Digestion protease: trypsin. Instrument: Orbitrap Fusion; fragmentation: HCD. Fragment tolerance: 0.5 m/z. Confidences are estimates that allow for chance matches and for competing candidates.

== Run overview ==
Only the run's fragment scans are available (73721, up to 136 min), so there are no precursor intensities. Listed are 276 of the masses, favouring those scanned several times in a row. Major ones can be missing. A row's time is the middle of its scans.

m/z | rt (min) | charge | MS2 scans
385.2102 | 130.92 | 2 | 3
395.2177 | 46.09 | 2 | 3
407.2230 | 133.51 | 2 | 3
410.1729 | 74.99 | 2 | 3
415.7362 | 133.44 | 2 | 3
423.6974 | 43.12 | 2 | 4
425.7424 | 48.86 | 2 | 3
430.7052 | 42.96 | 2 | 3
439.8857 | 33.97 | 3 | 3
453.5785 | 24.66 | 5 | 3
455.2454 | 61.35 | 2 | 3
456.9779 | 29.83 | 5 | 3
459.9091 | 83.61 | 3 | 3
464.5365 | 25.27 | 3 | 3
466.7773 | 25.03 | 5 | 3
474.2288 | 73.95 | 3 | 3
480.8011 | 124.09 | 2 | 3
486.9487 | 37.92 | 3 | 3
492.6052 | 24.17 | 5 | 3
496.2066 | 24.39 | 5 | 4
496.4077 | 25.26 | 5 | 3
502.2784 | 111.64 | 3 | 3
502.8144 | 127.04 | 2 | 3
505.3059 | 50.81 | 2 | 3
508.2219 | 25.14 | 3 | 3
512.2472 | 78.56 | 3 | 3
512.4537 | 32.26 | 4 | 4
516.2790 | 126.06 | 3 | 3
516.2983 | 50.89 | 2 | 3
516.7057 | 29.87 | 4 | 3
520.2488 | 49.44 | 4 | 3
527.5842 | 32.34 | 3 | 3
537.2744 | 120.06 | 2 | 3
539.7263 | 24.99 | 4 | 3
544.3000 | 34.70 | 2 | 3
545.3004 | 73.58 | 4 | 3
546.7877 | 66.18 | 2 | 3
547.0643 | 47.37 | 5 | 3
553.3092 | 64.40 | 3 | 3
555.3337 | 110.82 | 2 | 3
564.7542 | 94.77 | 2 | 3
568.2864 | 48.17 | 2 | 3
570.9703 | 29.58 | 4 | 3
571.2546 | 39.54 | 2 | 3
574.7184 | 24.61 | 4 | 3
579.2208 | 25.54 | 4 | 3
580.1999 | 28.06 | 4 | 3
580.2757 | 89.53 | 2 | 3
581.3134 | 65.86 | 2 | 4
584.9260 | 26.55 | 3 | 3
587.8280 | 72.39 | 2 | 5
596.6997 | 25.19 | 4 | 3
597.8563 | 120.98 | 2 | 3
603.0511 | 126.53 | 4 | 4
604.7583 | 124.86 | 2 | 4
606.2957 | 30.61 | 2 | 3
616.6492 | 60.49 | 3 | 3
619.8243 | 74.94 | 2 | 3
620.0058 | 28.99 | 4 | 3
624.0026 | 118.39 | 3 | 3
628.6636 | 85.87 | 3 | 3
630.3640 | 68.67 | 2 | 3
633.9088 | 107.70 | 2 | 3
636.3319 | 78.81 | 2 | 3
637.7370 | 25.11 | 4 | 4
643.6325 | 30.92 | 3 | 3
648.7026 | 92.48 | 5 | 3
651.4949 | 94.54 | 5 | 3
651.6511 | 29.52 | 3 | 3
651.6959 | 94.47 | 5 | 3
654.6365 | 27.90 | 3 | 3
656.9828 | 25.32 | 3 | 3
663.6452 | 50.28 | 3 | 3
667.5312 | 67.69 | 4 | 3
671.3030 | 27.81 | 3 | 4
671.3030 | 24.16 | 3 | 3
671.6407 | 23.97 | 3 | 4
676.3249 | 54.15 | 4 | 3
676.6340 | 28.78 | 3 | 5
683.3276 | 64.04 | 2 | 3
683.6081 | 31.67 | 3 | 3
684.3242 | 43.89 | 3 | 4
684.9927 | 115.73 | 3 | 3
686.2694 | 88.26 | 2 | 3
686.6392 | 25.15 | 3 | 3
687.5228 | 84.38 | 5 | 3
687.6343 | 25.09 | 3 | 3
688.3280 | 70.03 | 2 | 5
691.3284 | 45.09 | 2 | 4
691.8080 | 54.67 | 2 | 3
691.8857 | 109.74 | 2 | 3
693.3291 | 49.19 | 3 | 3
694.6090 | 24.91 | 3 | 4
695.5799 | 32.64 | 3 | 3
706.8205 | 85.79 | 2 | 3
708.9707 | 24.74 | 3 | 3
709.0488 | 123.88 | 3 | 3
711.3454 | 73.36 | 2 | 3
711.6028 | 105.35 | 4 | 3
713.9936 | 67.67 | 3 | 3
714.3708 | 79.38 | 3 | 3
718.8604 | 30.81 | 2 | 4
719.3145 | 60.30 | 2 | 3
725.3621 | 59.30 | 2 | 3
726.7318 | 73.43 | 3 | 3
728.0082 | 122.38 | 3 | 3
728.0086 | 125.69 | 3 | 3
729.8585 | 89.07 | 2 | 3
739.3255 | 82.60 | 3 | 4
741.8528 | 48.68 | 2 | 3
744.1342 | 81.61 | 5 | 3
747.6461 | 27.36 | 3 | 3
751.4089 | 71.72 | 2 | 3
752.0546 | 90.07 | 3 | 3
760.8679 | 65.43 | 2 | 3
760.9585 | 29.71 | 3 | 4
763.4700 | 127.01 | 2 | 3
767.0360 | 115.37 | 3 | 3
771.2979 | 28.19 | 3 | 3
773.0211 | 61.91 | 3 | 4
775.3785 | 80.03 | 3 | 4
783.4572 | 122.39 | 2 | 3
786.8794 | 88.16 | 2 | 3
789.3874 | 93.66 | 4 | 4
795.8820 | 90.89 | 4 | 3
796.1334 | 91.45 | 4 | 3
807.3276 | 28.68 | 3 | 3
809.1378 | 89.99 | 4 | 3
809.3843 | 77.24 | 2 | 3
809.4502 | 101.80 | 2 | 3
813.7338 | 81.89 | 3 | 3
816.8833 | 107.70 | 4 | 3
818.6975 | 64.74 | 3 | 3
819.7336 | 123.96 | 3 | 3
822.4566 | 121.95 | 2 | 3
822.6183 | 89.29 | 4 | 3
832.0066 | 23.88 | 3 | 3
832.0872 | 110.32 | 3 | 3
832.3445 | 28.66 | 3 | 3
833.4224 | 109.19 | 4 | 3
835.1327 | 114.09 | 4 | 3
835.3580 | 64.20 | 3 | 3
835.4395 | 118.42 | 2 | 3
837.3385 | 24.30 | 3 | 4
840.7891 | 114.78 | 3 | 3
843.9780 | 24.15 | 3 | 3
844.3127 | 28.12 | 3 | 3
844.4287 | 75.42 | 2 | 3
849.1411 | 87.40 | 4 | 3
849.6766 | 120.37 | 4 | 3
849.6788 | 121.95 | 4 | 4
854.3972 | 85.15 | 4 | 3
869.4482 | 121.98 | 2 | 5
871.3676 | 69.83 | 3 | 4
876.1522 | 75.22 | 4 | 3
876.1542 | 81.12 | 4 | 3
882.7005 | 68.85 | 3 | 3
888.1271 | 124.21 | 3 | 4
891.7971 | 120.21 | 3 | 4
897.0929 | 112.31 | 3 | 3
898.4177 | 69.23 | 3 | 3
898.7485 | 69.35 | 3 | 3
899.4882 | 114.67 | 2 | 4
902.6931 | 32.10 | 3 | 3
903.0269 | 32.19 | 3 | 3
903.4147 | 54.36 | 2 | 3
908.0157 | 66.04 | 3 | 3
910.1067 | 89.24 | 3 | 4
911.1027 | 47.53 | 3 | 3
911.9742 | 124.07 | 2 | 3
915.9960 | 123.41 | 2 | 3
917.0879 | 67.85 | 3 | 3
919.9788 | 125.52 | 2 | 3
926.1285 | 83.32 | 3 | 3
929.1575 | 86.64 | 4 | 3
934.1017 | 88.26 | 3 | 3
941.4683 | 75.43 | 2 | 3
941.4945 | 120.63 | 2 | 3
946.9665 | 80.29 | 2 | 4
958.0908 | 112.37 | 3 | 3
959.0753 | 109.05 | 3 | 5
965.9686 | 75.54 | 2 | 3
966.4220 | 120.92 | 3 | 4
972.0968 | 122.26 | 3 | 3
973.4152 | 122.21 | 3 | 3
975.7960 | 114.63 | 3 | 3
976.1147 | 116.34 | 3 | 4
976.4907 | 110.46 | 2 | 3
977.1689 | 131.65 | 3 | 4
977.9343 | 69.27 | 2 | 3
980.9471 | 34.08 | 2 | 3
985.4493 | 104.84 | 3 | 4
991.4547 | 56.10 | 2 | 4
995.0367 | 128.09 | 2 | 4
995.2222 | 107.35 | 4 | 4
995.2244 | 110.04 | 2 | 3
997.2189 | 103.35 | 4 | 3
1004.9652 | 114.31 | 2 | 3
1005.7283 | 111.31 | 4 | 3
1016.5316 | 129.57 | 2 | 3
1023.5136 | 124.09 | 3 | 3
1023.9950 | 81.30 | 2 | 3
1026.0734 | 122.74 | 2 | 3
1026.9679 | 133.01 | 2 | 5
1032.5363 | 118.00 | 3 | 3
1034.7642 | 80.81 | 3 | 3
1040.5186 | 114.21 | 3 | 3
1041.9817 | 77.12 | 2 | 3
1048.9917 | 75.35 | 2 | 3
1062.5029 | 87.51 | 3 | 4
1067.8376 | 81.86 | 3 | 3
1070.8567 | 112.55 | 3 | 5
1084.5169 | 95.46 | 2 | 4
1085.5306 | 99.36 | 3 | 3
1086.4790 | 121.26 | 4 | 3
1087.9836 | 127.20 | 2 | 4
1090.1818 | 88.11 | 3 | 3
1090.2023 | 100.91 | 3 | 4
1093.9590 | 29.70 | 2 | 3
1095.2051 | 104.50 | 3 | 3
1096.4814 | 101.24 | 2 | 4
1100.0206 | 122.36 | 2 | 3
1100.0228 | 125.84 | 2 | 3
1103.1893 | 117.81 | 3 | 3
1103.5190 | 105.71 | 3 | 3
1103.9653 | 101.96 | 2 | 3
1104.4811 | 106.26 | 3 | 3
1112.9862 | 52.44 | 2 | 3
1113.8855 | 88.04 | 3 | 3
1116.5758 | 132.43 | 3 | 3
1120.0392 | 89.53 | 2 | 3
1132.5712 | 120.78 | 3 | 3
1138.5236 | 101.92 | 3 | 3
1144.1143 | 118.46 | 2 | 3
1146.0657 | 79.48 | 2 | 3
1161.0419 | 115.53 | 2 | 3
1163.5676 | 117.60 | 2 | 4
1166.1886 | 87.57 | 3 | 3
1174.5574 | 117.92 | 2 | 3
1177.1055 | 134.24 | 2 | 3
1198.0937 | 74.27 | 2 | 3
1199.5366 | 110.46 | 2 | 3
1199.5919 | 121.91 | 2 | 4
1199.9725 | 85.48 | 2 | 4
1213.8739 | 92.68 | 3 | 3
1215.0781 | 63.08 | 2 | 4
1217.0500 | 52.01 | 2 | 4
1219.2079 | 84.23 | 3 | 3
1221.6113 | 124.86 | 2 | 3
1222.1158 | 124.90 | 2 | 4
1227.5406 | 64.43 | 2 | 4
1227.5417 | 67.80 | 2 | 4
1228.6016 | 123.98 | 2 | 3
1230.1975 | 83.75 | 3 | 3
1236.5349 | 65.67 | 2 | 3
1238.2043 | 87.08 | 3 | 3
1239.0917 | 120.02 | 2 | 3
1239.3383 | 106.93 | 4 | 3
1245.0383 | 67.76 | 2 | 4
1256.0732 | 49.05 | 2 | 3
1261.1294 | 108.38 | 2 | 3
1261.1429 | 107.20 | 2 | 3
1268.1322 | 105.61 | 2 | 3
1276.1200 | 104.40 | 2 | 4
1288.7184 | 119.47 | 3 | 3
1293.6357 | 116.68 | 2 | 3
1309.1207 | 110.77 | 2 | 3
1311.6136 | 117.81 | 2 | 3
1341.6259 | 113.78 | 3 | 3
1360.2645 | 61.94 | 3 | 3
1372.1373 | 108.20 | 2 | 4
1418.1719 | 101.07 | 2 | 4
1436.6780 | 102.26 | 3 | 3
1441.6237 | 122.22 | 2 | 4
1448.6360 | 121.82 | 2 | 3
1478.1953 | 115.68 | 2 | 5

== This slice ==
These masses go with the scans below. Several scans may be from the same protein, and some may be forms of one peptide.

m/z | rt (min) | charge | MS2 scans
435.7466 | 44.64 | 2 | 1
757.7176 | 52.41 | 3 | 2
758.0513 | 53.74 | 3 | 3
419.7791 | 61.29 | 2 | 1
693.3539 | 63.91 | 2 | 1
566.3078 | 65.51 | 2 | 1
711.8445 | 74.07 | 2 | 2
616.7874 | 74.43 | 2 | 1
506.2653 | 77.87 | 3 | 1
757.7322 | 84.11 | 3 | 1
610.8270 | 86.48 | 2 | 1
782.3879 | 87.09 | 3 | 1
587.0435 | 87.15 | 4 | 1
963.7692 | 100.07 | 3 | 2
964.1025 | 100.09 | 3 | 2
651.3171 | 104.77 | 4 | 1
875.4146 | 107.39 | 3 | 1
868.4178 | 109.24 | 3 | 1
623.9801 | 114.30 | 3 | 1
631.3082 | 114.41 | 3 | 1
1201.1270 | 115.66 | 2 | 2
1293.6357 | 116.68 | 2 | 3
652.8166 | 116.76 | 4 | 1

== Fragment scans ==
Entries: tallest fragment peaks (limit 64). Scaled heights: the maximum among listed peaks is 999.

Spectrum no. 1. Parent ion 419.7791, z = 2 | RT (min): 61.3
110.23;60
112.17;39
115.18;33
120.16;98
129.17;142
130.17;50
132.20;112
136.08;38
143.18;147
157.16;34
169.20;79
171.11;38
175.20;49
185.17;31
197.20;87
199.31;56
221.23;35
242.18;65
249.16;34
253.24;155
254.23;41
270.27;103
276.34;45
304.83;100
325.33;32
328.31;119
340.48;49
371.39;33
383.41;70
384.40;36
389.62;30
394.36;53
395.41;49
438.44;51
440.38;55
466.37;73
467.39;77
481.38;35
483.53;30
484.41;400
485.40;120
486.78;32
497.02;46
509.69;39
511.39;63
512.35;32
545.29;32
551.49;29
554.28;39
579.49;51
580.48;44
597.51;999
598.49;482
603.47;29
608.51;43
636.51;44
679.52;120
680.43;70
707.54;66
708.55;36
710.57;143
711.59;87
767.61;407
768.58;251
Fragment annotation: 132.20 y1 +L, 328.31 y3 +PV, 484.41 y4 +R, 597.51 y5 +I, 710.57 y6 +I, 767.61 y7 +G, 129.17 b2 +AG, 242.18 b3 +I, 511.39 b5 +IR, 608.51 b6 +P, 304.83 b6++, 707.54 b7 +V, 467.39 y4-NH3, 579.49 y5-H2O, 679.52 a7, 485.40 y4 iso1, 598.49 y5 iso1, 708.55 b7 iso1, 768.58 y7 iso1
Top hit: AGIIRPVL, 0.99

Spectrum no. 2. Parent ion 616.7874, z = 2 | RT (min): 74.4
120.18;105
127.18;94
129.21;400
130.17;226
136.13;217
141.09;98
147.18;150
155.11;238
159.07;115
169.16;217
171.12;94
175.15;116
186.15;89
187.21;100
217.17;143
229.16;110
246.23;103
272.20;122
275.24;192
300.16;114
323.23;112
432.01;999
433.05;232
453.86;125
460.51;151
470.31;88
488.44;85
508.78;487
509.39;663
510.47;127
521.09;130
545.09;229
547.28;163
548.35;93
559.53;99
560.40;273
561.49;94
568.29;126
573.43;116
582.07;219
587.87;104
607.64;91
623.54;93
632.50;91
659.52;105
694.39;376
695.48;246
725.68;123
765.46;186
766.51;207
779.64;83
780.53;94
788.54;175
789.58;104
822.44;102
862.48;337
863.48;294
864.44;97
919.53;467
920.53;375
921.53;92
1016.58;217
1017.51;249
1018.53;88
Fragment annotation: 175.15 y1 +R, 246.23 y2 +A, 547.28 y4 +DW, 694.39 y5 +F, 765.46 y6 +A, 862.48 y7 +P, 432.01 y7++, 919.53 y8 +G, 460.51 y8++, 1016.58 y9 +P, 508.78 y9++, 217.17 b2 +TD, 229.16 y2-NH3, 120.18 immonium F, 159.07 immonium W
Top hit: TDPGPAFDWAR, 0.99

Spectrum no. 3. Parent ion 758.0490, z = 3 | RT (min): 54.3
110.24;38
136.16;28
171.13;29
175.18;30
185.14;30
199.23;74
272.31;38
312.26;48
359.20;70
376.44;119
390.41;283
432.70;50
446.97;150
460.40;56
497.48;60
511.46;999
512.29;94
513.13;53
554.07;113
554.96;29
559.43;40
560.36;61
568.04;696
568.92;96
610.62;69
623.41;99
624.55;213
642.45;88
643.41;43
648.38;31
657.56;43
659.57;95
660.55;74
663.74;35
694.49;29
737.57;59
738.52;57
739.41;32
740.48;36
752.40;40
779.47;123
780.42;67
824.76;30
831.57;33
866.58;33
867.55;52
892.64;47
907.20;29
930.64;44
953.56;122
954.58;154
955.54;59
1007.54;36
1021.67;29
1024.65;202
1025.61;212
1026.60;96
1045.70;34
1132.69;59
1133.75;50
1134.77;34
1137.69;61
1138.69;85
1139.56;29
Fragment annotation: 175.18 y1 +R, 272.31 y2 +P, 460.40 y4 +TS, 623.41 y5 +Y, 312.26 y5++, 737.57 y6 +N, 866.58 y7 +E, 953.56 y8 +S, 1024.65 y9 +A, 1137.69 y10 +I, 642.45 b5, 779.47 b6 +H, 390.41 b6++, 892.64 b7 +I, 446.97 b7++, 1021.67 b8 +E, 511.46 b8++, 568.04 b9++ +L, 624.55 b10++ +I, 1007.54 y9-NH3, 110.24 immonium H, 136.16 immonium Y, 643.41 b5 iso1, 780.42 b6 iso1
Top hit: VRQEEHIELIASENYTSPR with an M+1 precursor, 0.85

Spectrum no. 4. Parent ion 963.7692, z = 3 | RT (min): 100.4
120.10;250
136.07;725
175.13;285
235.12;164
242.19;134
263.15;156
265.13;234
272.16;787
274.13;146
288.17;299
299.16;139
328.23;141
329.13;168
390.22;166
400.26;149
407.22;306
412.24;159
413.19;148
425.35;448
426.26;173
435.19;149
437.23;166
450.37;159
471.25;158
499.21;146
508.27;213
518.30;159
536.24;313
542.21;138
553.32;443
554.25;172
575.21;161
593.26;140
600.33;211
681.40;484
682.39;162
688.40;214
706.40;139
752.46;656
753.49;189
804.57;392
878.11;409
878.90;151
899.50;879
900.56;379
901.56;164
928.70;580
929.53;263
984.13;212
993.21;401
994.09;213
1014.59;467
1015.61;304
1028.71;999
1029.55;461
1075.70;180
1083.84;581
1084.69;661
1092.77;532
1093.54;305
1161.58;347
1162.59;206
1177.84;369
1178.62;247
Fragment annotation: 175.13 y1 +R, 288.17 y2 +L, 425.35 y3 +H, 553.32 y4 +Q, 681.40 y5 +Q, 752.46 y6 +A, 899.50 y7 +F, 450.37 y7++, 1014.59 y8 +D, 1161.58 y9 +F, 804.57 y13++, 878.11 y14++ +F, 928.70 y15++ +T, 993.21 y16++ +E, 1028.71 y17++ +A, 1092.77 y18++ +Q, 1177.84 y20++ +GL, 272.16 b3 +GDV, 435.19 b4 +Y, 536.24 b5 +T, 593.26 b6 +G, 706.40 b7 +L, 407.22 y3-H2O, 984.13 y16-H2O++, 575.21 b6-H2O, 688.40 b7-H2O, 120.10 immonium F, 136.07 immonium Y, 426.26 y3 iso1, 554.25 y4 iso1, 682.39 y5 iso1, 753.49 y6 iso1, 900.56 y7 iso1, 1015.61 y8 iso1, 1162.59 y9 iso1
Top hit: GDVYTGLQAETFSEDDFDFAQQHLR, 0.99

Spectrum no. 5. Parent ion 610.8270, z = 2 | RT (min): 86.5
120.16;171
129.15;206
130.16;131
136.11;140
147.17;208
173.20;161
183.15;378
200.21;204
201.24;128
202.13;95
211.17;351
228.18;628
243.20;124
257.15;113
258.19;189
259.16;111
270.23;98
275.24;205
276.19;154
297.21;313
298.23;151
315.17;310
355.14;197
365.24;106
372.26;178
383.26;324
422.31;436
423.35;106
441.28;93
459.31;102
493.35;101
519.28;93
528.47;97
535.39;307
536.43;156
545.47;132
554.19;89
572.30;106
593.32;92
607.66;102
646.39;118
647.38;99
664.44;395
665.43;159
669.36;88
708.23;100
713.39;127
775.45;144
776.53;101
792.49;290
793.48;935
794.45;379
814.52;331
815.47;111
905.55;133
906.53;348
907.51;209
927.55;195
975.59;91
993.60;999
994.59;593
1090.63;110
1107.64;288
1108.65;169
Fragment annotation: 147.17 y1 +K, 275.24 y2 +Q, 422.31 y3 +F, 535.39 y4 +L, 664.44 y5 +E, 793.48 y6 +E, 906.53 y7 +L, 993.60 y8 +S, 1107.64 y9 +N, 228.18 b2 +LN, 315.17 b3 +S, 129.15 y1-H2O, 257.15 y2-H2O, 258.19 y2-NH3, 646.39 y5-H2O, 775.45 y6-H2O, 975.59 y8-H2O, 1090.63 y9-NH3, 211.17 b2-NH3, 297.21 b3-H2O, 669.36 b6-NH3, 200.21 a2, 120.16 immonium F, 423.35 y3 iso1, 665.43 y5 iso1, 794.45 y6 iso1, 907.51 y7 iso1, 994.59 y8 iso1, 1108.65 y9 iso1
Top hit: LNSLEELFQK, 0.99

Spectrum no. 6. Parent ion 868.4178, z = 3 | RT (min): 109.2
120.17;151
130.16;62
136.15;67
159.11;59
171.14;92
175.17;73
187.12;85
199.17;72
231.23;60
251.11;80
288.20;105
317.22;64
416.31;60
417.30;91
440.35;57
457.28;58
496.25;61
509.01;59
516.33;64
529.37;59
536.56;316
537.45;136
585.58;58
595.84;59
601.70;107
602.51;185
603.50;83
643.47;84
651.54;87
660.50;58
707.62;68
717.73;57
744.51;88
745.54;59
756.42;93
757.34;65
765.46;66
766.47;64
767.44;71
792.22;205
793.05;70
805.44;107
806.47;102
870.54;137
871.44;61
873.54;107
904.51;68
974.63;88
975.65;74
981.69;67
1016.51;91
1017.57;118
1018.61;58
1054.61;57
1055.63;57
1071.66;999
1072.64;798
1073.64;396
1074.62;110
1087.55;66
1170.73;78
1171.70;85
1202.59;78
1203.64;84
Fragment annotation: 175.17 y1 +R, 288.20 y2 +I, 417.30 y3 +E, 516.33 y4 +V, 744.51 y6 +EV, 873.54 y7 +E, 974.63 y8 +T, 1071.66 y9 +P, 536.56 y9++, 1170.73 y10 +V, 651.54 y11++ +M, 765.46 y13++ +EV, 981.69 y17++, 251.11 b2 +LH, 870.54 b7, 1017.57 b8 +F, 1203.64 b10 +GE, 602.51 b10++, 1054.61 y9-NH3, 496.25 b4-NH3, 120.17 immonium F, 871.44 b7 iso1, 1018.61 b8 iso1, 1072.64 y9 iso1
Top hit: LHN[Deamidated]M[Oxidation]EDLFGEVMVPTEEVVEIR, 0.90

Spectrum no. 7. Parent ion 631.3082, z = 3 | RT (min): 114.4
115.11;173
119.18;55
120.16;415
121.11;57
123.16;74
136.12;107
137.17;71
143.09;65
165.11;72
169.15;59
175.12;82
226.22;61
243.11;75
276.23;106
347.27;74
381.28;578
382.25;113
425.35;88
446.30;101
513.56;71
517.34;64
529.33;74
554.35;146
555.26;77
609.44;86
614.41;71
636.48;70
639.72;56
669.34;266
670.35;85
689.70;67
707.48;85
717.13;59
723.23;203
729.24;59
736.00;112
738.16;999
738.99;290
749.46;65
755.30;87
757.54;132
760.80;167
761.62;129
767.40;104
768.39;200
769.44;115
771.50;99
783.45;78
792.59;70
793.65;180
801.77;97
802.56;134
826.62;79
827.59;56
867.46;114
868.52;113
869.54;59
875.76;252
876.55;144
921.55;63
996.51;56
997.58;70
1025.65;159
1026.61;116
Fragment annotation: nothing assigned
Top hit: unassigned

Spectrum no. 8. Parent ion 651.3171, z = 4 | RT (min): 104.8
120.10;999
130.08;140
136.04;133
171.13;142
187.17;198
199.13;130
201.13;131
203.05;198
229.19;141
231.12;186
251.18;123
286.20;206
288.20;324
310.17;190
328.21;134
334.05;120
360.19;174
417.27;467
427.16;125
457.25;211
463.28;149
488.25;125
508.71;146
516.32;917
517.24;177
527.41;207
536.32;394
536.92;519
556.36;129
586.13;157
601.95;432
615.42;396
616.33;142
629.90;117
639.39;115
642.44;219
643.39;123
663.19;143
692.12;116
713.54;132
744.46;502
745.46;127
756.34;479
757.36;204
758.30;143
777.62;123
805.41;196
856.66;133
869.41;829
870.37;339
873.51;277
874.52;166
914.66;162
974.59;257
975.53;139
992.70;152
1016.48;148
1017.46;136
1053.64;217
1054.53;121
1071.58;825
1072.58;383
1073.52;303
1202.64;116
Relative to scan 6, this peptide measures about 0.99 Da lighter. Recurring here: that scan's y2, y3, y4, y6, y7, y8, y9 and y9++.
Fragment annotation: 288.20 y2 +IR, 417.27 y3 +E, 516.32 y4 +V, 615.42 y5 +V, 744.46 y6 +E, 873.51 y7 +E, 974.59 y8 +T, 1071.58 y9 +P, 536.32 y9++, 251.18 b2 +LH, 756.34 b6, 869.41 b7 +L, 1016.48 b8 +F, 508.71 b8++, 1202.64 b10 +GE, 601.95 b10++, 642.44 b11-H2O++ or y11-H2O++, 120.10 immonium F, 517.24 y4 iso1, 616.33 y5 iso1, 745.46 y6 iso1, 757.36 b6 iso1, 870.37 b7 iso1, 874.52 y7 iso1, 975.53 y8 iso1, 1072.58 y9 iso1
Top hit: LHNM[Oxidation]EDLFGEVMVPTEEVVEIR, 0.99

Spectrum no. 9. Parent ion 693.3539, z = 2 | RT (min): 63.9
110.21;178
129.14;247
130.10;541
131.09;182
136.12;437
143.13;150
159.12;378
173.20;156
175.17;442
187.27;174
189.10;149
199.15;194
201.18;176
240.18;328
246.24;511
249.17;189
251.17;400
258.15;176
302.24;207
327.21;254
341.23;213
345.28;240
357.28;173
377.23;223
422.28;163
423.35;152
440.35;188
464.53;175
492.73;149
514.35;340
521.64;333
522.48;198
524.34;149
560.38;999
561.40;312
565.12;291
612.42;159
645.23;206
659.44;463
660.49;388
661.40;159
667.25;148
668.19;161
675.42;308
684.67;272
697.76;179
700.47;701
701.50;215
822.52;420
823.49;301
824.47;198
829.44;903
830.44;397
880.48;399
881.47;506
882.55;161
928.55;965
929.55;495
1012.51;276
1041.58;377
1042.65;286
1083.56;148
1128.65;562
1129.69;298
Fragment annotation: 175.17 y1 +R, 246.24 y2 +A, 377.23 y3 +M, 514.35 y4 +H, 700.47 y5 +W, 829.44 y6 +E, 928.55 y7 +V, 1041.58 y8 +L, 521.64 y8++, 1128.65 y9 +S, 565.12 y9++, 258.15 b3 +GTV, 345.28 b4 +S, 240.18 b3-H2O, 327.21 b4-H2O, 440.35 b5-H2O, 684.67 prec-H2O++, 110.21 immonium H, 701.50 y5 iso1, 830.44 y6 iso1, 929.55 y7 iso1, 1042.65 y8 iso1, 1129.69 y9 iso1
Top hit: GTVSLVEWHMAR, 0.99

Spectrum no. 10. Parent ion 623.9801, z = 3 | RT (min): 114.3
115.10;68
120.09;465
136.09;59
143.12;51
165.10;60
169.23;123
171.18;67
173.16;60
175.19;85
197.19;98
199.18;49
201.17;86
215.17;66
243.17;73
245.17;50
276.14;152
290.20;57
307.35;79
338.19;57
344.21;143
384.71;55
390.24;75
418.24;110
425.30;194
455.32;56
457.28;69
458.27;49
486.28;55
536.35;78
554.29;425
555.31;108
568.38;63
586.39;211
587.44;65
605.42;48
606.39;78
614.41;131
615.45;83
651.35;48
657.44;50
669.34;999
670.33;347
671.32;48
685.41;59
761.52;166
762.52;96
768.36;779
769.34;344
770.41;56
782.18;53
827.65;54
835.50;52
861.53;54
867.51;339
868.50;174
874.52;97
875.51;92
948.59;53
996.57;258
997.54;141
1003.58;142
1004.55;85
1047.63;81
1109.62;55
Fragment annotation: 175.19 y1 +R, 338.19 y2 +Y, 425.30 y3 +S, 554.29 y4 +E, 669.34 y5 +D, 768.36 y6 +V, 384.71 y6++, 867.51 y7 +V, 996.57 y8 +E, 1109.62 y9 +L, 143.12 b2 +AA, 290.20 b3 +F, 418.24 b4 +Q, 614.41 b6 +PV, 761.52 b7 +F, 874.52 b8 +L, 1003.58 b9 +E, 536.35 y4-H2O, 651.35 y5-H2O, 115.10 a2, 390.24 a4, 586.39 a6, 120.09 immonium F, 136.09 immonium Y, 670.33 y5 iso1, 762.52 b7 iso1, 769.34 y6 iso1, 868.50 y7 iso1, 997.54 y8 iso1, 1004.55 b9 iso1
Top hit: AAFQPVFLEVVDESYR, 0.90

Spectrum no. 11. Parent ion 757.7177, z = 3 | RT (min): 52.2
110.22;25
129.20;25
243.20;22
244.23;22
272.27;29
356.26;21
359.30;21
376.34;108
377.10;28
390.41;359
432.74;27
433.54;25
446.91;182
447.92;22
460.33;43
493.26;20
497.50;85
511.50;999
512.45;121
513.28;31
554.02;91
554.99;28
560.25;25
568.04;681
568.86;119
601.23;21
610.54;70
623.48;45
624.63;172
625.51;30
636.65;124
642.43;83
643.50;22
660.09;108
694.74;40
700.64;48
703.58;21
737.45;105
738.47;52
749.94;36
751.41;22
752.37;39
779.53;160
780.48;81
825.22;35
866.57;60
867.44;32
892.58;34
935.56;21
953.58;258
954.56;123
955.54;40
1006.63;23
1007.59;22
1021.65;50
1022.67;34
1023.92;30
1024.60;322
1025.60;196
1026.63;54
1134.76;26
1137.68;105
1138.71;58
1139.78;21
Fragment annotation: 272.27 y2 +PR, 359.30 y3 +S, 460.33 y4 +T, 623.48 y5 +Y, 737.45 y6 +N, 866.57 y7 +E, 953.58 y8 +S, 1024.60 y9 +A, 1137.68 y10 +I, 642.43 b5, 779.53 b6 +H, 390.41 b6++, 892.58 b7 +I, 446.91 b7++, 1021.65 b8 +E, 511.50 b8++, 1134.76 b9 +L, 568.04 b9++, 624.63 b10++ +I, 660.09 b11++ +A, 703.58 b12++ +S, 825.22 b14++ +EN, 110.22 immonium H, 643.50 b5 iso1, 738.47 y6 iso1, 780.48 b6 iso1, 867.44 y7 iso1, 954.56 y8 iso1, 1022.67 b8 iso1, 1025.60 y9 iso1, 1138.71 y10 iso1
Top hit: VRQEEHIELIASENYTSPR, 0.99

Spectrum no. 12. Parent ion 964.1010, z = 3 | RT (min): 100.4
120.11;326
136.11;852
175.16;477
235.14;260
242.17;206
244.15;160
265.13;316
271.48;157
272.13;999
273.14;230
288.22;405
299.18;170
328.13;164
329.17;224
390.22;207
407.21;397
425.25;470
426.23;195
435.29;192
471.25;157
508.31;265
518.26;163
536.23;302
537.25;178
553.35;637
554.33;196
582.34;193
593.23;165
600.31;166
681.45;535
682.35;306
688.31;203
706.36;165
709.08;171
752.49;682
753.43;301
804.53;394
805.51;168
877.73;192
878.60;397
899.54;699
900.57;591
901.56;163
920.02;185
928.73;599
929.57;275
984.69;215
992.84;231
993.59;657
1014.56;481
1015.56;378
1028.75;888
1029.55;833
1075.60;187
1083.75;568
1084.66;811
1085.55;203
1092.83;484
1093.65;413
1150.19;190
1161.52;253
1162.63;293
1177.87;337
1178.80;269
Fragment annotation: 175.16 y1 +R, 288.22 y2 +L, 425.25 y3 +H, 553.35 y4 +Q, 681.45 y5 +Q, 752.49 y6 +A, 899.54 y7 +F, 1014.56 y8 +D, 1161.52 y9 +F, 804.53 y13++, 928.73 y15++ +TF, 992.84 y16++ +E, 1028.75 y17++ +A, 1092.83 y18++ +Q, 1177.87 y20++ +GL, 272.13 b3 +GDV, 435.29 b4 +Y, 536.23 b5 +T, 593.23 b6 +G, 706.36 b7 +L, 518.26 b5-H2O, 688.31 b7-H2O, 244.15 a3, 407.21 y3-H2O or a4, 120.11 immonium F, 136.11 immonium Y, 554.33 y4 iso1, 682.35 y5 iso1, 753.43 y6 iso1, 1015.56 y8 iso1
Top hit: GDVYTGLQAETFSEDDFDFAQQHLR with an M+1 precursor, 0.35; or GDVYTGLQAETFSEDDFDFAQQ[Deamidated]HLR, 0.30; or GDVYTGLQAETFSEDDFDFAQ[Deamidated]QHLR, 0.15

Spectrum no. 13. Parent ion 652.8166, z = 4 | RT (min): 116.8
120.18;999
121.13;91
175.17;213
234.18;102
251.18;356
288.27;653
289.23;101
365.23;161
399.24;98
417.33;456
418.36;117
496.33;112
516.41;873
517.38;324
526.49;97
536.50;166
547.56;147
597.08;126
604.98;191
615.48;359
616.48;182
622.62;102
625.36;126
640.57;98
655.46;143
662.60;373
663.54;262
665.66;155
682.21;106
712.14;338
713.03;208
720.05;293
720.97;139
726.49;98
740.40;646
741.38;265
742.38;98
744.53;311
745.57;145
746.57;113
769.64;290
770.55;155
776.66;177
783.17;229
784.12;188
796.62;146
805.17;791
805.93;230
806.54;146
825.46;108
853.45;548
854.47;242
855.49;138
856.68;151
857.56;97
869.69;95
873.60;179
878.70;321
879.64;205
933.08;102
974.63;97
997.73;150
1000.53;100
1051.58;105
Against scan 8, the neutral mass is about 6.00 Da heavier. Recurring here: scan 8's y2, y3, y4, y5, y6, y7, y8 and y9++. Moved by the same mass, divided by the ion's charge: scan 8's b10++ to 604.98.
Fragment annotation: 175.17 y1 +R, 288.27 y2 +I, 417.33 y3 +E, 516.41 y4 +V, 615.48 y5 +V, 744.53 y6 +E, 873.60 y7 +E, 974.63 y8 +T, 536.50 y9++ +P, 776.66 y13++, 805.17 y14++ +G, 878.70 y15++ +F, 251.18 b2 +LH, 365.23 b3 +N, 496.33 b4 +M, 625.36 b5 +E, 740.40 b6 +D, 853.45 b7 +L, 1000.53 b8 +F, 604.98 b10++ +GE[Cation:Na], 720.05 b12++ +VM, 769.64 b13++ +V, 933.08 b16++ +PTE, 997.73 b17++ +E, 726.49 y6-H2O, 869.69 y15-H2O++, 825.46 a7, 120.18 immonium F, 418.36 y3 iso1, 517.38 y4 iso1, 616.48 y5 iso1, 741.38 b6 iso1, 745.57 y6 iso1, 854.47 b7 iso1
Top hit: LHNMEDLFGEVMVPTEEVVEIR, carrying a sodium ion in place of a proton (+21.982 Da) at an undetermined site, 0.90

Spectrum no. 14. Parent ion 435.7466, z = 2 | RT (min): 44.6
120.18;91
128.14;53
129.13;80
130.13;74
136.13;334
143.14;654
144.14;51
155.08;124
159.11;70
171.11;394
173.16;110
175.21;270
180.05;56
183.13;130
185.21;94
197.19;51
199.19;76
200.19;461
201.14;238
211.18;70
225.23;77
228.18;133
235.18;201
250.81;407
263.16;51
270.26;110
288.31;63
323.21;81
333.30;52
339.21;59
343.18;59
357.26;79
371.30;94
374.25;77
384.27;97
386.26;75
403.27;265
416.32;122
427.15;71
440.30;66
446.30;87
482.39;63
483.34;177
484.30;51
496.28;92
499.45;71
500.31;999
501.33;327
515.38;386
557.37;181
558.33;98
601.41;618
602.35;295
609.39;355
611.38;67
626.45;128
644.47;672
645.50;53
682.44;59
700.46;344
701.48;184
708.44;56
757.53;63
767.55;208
Fragment annotation: 175.21 y1 +R, 403.27 y3 +PM, 500.31 y4 +P, 250.81 y4++, 601.41 y5 +T, 700.46 y6 +V, 171.11 b2 +GL, 270.26 b3 +V, 371.30 b4 +T, 386.26 y3-NH3, 483.34 y4-NH3, 682.44 y6-H2O, 143.14 a2, 440.30 a5, 484.30 y4-NH3 iso1, 501.33 y4 iso1, 602.35 y5 iso1, 701.48 y6 iso1
Top hit: GLVTPPMR, 0.99

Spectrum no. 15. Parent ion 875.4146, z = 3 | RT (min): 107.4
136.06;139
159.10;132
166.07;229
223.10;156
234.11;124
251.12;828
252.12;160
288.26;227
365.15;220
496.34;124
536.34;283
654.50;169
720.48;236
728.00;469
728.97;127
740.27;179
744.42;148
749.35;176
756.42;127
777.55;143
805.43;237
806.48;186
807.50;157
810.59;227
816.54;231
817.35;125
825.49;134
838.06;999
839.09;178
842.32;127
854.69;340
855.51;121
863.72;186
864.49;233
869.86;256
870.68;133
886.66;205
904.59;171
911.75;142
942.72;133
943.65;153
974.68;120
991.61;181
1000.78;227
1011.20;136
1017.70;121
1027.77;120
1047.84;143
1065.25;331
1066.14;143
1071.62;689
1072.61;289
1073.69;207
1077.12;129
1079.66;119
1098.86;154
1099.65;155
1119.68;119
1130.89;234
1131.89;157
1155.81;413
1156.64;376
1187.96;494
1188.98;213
Against scan 13, this peptide measures about 15.98 Da heavier. The peaks in common include that scan's b2, b3, b4, b6, y2, y6, y8 and y9++. Shifted by that mass, divided by the ion's charge: scan 13's b12++ to 728.00, b13++ to 777.55, y15++ to 886.66.
Fragment annotation: 288.26 y2 +IR, 744.42 y6, 974.68 y8 +TE, 1071.62 y9 +P, 536.34 y9++, 886.66 y15++, 1000.78 y17++ +DL, 1065.25 y18++ +E, 1130.89 y19++ +M, 1187.96 y20++ +N, 838.06 y21+++ +H, 251.12 b2 +LH, 365.15 b3 +N, 496.34 b4 +M, 740.27 b6 +ED, 654.50 b11++, 728.00 b12++ +M[Oxidation], 777.55 b13++ +V, 869.86 prec-H2O+++, 1072.61 y9 iso1
Top hit: LHNMEDLFGEVM[Oxidation]VPTEEVVEIR plus a sodium ion in place of a proton (+21.982 Da), site not determined, 0.85

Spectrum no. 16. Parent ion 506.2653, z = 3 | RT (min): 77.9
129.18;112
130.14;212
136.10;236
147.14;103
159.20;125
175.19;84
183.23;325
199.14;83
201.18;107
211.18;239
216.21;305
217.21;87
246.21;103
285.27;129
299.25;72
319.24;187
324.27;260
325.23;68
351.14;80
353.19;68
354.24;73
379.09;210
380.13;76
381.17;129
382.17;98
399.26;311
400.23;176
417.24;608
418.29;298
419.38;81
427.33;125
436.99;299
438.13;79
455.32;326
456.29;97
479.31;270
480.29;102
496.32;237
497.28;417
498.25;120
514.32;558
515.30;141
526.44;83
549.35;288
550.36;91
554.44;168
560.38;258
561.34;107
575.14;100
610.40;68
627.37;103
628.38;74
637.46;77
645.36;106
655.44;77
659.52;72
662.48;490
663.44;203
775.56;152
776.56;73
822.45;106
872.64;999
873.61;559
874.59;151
Fragment annotation: 147.14 y1 +K, 319.24 y3 +TA, 418.29 y4 +V, 549.35 y5 +M, 662.48 y6 +I, 775.56 y7 +I, 872.64 y8 +P, 436.99 y8++, 216.21 b2 +SQ, 417.24 b4 +SN, 514.32 b5 +P, 645.36 b6 +M, 129.18 y1-H2O, 130.14 y1-NH3, 201.18 y2-NH3, 199.14 b2-NH3, 399.26 b4-H2O, 496.32 b5-H2O, 497.28 b5-NH3, 627.37 b6-H2O, 419.38 y4 iso1, 498.25 b5-NH3 iso1, 515.30 b5 iso1, 663.44 y6 iso1, 776.56 y7 iso1, 873.61 y8 iso1
Top hit: SQSNPMPIIMVTAK, 0.99

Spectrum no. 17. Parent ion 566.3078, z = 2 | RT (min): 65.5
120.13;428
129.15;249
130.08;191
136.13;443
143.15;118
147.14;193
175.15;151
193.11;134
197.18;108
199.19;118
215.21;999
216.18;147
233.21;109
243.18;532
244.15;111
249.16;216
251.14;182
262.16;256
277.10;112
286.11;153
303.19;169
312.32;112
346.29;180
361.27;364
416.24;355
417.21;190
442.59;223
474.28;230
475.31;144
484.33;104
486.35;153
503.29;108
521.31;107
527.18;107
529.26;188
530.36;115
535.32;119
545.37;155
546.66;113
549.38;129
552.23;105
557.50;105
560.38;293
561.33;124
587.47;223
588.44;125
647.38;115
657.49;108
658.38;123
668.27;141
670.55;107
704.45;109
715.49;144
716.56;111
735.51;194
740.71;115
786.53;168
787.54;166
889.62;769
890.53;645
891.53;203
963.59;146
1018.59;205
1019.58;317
Fragment annotation: 147.14 y1 +K, 262.16 y2 +D, 361.27 y3 +V, 474.28 y4 +I, 587.47 y5 +L, 715.49 y6 +Q, 786.53 y7 +A, 889.62 y8 +C, 1018.59 y9 +E, 243.18 b2 +LE, 346.29 b3 +C, 417.21 b4 +A, 545.37 b5 +Q, 658.38 b6 +L, 129.15 y1-H2O, 527.18 b5-H2O, 215.21 a2, 557.50 prec-H2O++
Top hit: LECAQLIVDK, 0.90

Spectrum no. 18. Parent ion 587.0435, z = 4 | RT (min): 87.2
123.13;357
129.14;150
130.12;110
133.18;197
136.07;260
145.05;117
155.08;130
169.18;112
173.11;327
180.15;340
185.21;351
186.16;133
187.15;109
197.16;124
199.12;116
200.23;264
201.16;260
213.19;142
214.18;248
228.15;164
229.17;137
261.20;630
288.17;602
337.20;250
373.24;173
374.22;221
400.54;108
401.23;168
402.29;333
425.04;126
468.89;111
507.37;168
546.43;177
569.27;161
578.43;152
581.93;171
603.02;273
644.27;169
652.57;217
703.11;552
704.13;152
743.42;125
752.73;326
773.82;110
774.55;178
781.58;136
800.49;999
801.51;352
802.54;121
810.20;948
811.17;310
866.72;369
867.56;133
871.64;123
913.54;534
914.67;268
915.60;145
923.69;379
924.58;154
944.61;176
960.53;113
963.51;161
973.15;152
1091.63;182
Fragment annotation: 507.37 y5, 644.27 y6 +H, 963.51 y9 +DGF, 1091.63 y10 +K, 546.43 y10++, 603.02 y11++ +I, 402.29 y11+++, 652.57 y12++ +V, 703.11 y13++ +T, 752.73 y14++ +V, 810.20 y15++ +D, 866.72 y16++ +I, 923.69 y17++ +N, 973.15 y18++ +V, 173.11 b2 +DG, 288.17 b3 +D, 401.23 b4 +I, 129.14 y1-H2O, 155.08 b2-H2O, 145.05 a2
Top hit: DGDIVNIDVTVIKDGFHGDTSK, 0.99

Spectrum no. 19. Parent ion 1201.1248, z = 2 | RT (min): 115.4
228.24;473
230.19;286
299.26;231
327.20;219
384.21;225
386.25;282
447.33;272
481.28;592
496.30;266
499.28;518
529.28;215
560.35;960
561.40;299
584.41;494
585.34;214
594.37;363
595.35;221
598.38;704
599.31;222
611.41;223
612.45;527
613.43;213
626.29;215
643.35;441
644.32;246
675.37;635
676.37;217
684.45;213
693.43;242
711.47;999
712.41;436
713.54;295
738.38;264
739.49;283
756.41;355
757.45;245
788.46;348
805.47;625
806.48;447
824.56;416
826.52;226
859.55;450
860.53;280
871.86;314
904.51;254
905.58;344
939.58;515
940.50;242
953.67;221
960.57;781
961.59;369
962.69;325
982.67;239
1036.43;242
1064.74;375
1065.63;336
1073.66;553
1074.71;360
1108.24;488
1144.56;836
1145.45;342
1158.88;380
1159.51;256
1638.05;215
Fragment annotation: nothing assigned
Top hit: not identified

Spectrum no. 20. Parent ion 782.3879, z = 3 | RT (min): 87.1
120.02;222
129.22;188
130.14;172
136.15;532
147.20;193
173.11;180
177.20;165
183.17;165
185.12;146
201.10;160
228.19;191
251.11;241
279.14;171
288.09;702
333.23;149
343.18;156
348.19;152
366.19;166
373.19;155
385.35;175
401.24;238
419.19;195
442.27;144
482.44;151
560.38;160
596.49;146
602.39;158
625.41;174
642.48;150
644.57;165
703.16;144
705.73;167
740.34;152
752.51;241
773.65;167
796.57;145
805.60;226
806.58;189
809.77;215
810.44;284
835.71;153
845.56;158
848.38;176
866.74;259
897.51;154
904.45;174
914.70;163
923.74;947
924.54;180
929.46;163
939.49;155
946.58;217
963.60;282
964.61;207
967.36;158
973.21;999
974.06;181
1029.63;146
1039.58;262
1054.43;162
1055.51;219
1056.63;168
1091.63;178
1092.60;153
Same neutral mass as scan 18, at another charge and at about the same time. Recurring here: scan 18's b4, y9, y10, y13++, y14++, y16++, y17++ and y18++.
Fragment annotation: 147.20 y1 +K, 848.38 y8, 963.60 y9 +D, 482.44 y9++, 1091.63 y10 +K, 703.16 y13++ +TVI, 752.51 y14++ +V, 866.74 y16++ +ID, 923.74 y17++ +N, 973.21 y18++ +V, 1029.63 y19++ +I, 173.11 b2 +DG, 288.09 b3 +D, 401.24 b4 +I, 373.19 a4, 120.02 immonium F, 964.61 y9 iso1, 1092.60 y10 iso1
Top hit: DGDIVNIDVTVIKDGFHGDTSK, 0.99

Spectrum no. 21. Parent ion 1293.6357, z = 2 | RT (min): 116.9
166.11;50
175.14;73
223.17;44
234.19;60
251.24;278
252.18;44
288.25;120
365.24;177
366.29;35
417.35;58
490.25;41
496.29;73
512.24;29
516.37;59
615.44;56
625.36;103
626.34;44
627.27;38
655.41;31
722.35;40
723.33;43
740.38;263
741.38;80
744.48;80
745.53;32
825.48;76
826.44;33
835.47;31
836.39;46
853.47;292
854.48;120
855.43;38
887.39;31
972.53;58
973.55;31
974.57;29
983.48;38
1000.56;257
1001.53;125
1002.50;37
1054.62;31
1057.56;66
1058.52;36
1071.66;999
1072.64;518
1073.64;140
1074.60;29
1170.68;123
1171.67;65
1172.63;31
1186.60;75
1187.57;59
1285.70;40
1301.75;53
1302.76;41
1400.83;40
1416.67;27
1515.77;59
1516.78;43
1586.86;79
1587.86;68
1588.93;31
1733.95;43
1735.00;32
Relative to scan 8, this peptide measures about 15.98 Da lighter. Recurring here: scan 8's b2, y2, y3, y4, y5, y6, y8 and y9. Shifted by that mass: scan 8's b6 to 740.38, b7 to 853.47, b8 to 1000.56, b10 to 1186.60.
Fragment annotation: 175.14 y1 +R, 288.25 y2 +I, 417.35 y3 +E, 516.37 y4 +V, 615.44 y5 +V, 744.48 y6 +E, 974.57 y8 +TE, 1071.66 y9 +P, 1170.68 y10 +V, 1301.75 y11 +M, 1400.83 y12 +V, 1586.86 y14 +GE, 1733.95 y15 +F, 251.24 b2 +LH, 365.24 b3 +N, 496.29 b4 +M, 625.36 b5 +E, 740.38 b6 +D, 853.47 b7 +L, 1000.56 b8 +F, 1057.56 b9 +G, 1186.60 b10 +E, 1285.70 b11 +V, 1416.67 b12 +M, 1515.77 b13 +V, 1054.62 y9-NH3, 234.19 b2-NH3, 722.35 b6-H2O, 723.33 b6-NH3, 835.47 b7-H2O, 836.39 b7-NH3, 983.48 b8-NH3, 223.17 a2, 825.48 a7, 972.53 a8, 366.29 b3 iso1, 626.34 b5 iso1, 741.38 b6 iso1, 745.53 y6 iso1, 854.48 b7 iso1, 1001.53 b8 iso1, 1058.52 b9 iso1, 1072.64 y9 iso1, 1171.67 y10 iso1, 1187.57 b10 iso1, 1302.76 y11 iso1, 1516.78 b13 iso1, 1587.86 y14 iso1, 1735.00 y15 iso1
Top hit: LHNMEDLFGEVMVPTEEVVEIR, 0.99

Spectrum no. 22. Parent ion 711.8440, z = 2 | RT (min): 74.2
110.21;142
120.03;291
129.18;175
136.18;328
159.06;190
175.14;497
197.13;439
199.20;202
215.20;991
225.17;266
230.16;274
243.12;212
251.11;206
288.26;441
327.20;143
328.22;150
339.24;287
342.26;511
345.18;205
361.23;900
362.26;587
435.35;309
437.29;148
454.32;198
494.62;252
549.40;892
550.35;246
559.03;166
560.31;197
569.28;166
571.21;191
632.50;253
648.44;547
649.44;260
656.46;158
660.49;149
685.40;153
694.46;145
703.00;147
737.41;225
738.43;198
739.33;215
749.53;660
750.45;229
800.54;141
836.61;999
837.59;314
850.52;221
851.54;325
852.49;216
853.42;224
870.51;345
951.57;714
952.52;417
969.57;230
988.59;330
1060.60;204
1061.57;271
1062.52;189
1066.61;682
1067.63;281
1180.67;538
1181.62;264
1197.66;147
Fragment annotation: 175.14 y1 +R, 288.26 y2 +L, 435.35 y3 +F, 549.40 y4 +N, 648.44 y5 +V, 749.53 y6 +T, 836.61 y7 +S, 951.57 y8 +D, 1066.61 y9 +D, 1180.67 y10 +N, 243.12 b2 +EL, 988.59 b9, 225.17 b2-H2O, 339.24 b3-H2O, 454.32 b4-H2O, 569.28 b5-H2O, 215.20 a2, 703.00 prec-H2O++, 120.03 immonium F, 550.35 y4 iso1, 649.44 y5 iso1, 750.45 y6 iso1, 837.59 y7 iso1, 952.52 y8 iso1, 1067.63 y9 iso1, 1181.62 y10 iso1
Top hit: ELNDDSTVNFLR, 0.99

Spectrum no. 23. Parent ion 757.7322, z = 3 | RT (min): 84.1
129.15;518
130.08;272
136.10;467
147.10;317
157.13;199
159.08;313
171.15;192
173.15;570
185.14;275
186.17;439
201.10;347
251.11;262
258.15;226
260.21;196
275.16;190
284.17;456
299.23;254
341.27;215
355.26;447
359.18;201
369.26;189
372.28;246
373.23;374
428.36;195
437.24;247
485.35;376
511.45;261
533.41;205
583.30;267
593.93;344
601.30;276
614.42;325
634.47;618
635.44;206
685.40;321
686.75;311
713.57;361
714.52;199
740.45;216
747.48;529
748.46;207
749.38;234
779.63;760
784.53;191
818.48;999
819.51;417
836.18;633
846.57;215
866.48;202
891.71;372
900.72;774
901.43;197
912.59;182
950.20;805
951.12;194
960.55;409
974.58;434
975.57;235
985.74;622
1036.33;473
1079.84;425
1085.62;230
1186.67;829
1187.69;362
Fragment annotation: 147.10 y1 +K, 275.16 y2 +Q, 533.41 y4 +EE, 634.47 y5 +T, 747.48 y6 +L, 818.48 y7 +A, 974.58 y9 +GV, 1186.67 y11 +PD, 593.93 y11++, 686.75 y12++ +W, 779.63 y14++ +GK, 836.18 y15++ +L, 900.72 y16++ +E, 950.20 y17++ +V, 985.74 y18++ +A, 1036.33 y19++ +T, 1079.84 y20++ +S, 201.10 b2 +LS, 373.23 b4 +TA, 601.30 b6 +VE, 1085.62 b10, 129.15 y1-H2O, 284.17 b3-H2O, 355.26 b4-H2O, 173.15 a2, 159.08 immonium W, 635.44 y5 iso1, 748.46 y6 iso1, 975.57 y9 iso1, 1187.69 y11 iso1
Top hit: LSTAVELGKWPDGVALTEEQK, 0.99

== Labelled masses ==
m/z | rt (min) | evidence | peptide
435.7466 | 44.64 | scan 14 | GLVTPPMR
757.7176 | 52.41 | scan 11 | VRQEEHIELIASENYTSPR
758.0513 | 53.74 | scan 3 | VRQEEHIELIASENYTSPR with an M+1 precursor
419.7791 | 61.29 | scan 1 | AGIIRPVL
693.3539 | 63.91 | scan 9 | GTVSLVEWHMAR
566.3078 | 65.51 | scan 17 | LECAQLIVDK
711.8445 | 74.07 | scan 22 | ELNDDSTVNFLR
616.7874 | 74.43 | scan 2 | TDPGPAFDWAR
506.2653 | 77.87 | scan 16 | SQSNPMPIIMVTAK
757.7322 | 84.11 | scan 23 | LSTAVELGKWPDGVALTEEQK
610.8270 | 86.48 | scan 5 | LNSLEELFQK
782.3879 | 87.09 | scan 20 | DGDIVNIDVTVIKDGFHGDTSK
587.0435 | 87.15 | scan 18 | DGDIVNIDVTVIKDGFHGDTSK
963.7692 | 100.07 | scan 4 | GDVYTGLQAETFSEDDFDFAQQHLR
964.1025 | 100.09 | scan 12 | GDVYTGLQAETFSEDDFDFAQQHLR with an M+1 precursor (only a guess)
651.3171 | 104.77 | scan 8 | LHNM[Oxidation]EDLFGEVMVPTEEVVEIR
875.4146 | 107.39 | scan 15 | LHNMEDLFGEVM[Oxidation]VPTEEVVEIR + a sodium ion in place of a proton (+21.982 Da) (site open)
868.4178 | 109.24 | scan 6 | LHN[Deamidated]M[Oxidation]EDLFGEVMVPTEEVVEIR
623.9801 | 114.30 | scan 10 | AAFQPVFLEVVDESYR
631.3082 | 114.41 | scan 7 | unlabelled
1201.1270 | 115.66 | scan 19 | unlabelled
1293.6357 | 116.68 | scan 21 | LHNMEDLFGEVMVPTEEVVEIR
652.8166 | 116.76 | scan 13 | LHNMEDLFGEVMVPTEEVVEIR + a sodium ion in place of a proton (+21.982 Da) (site open)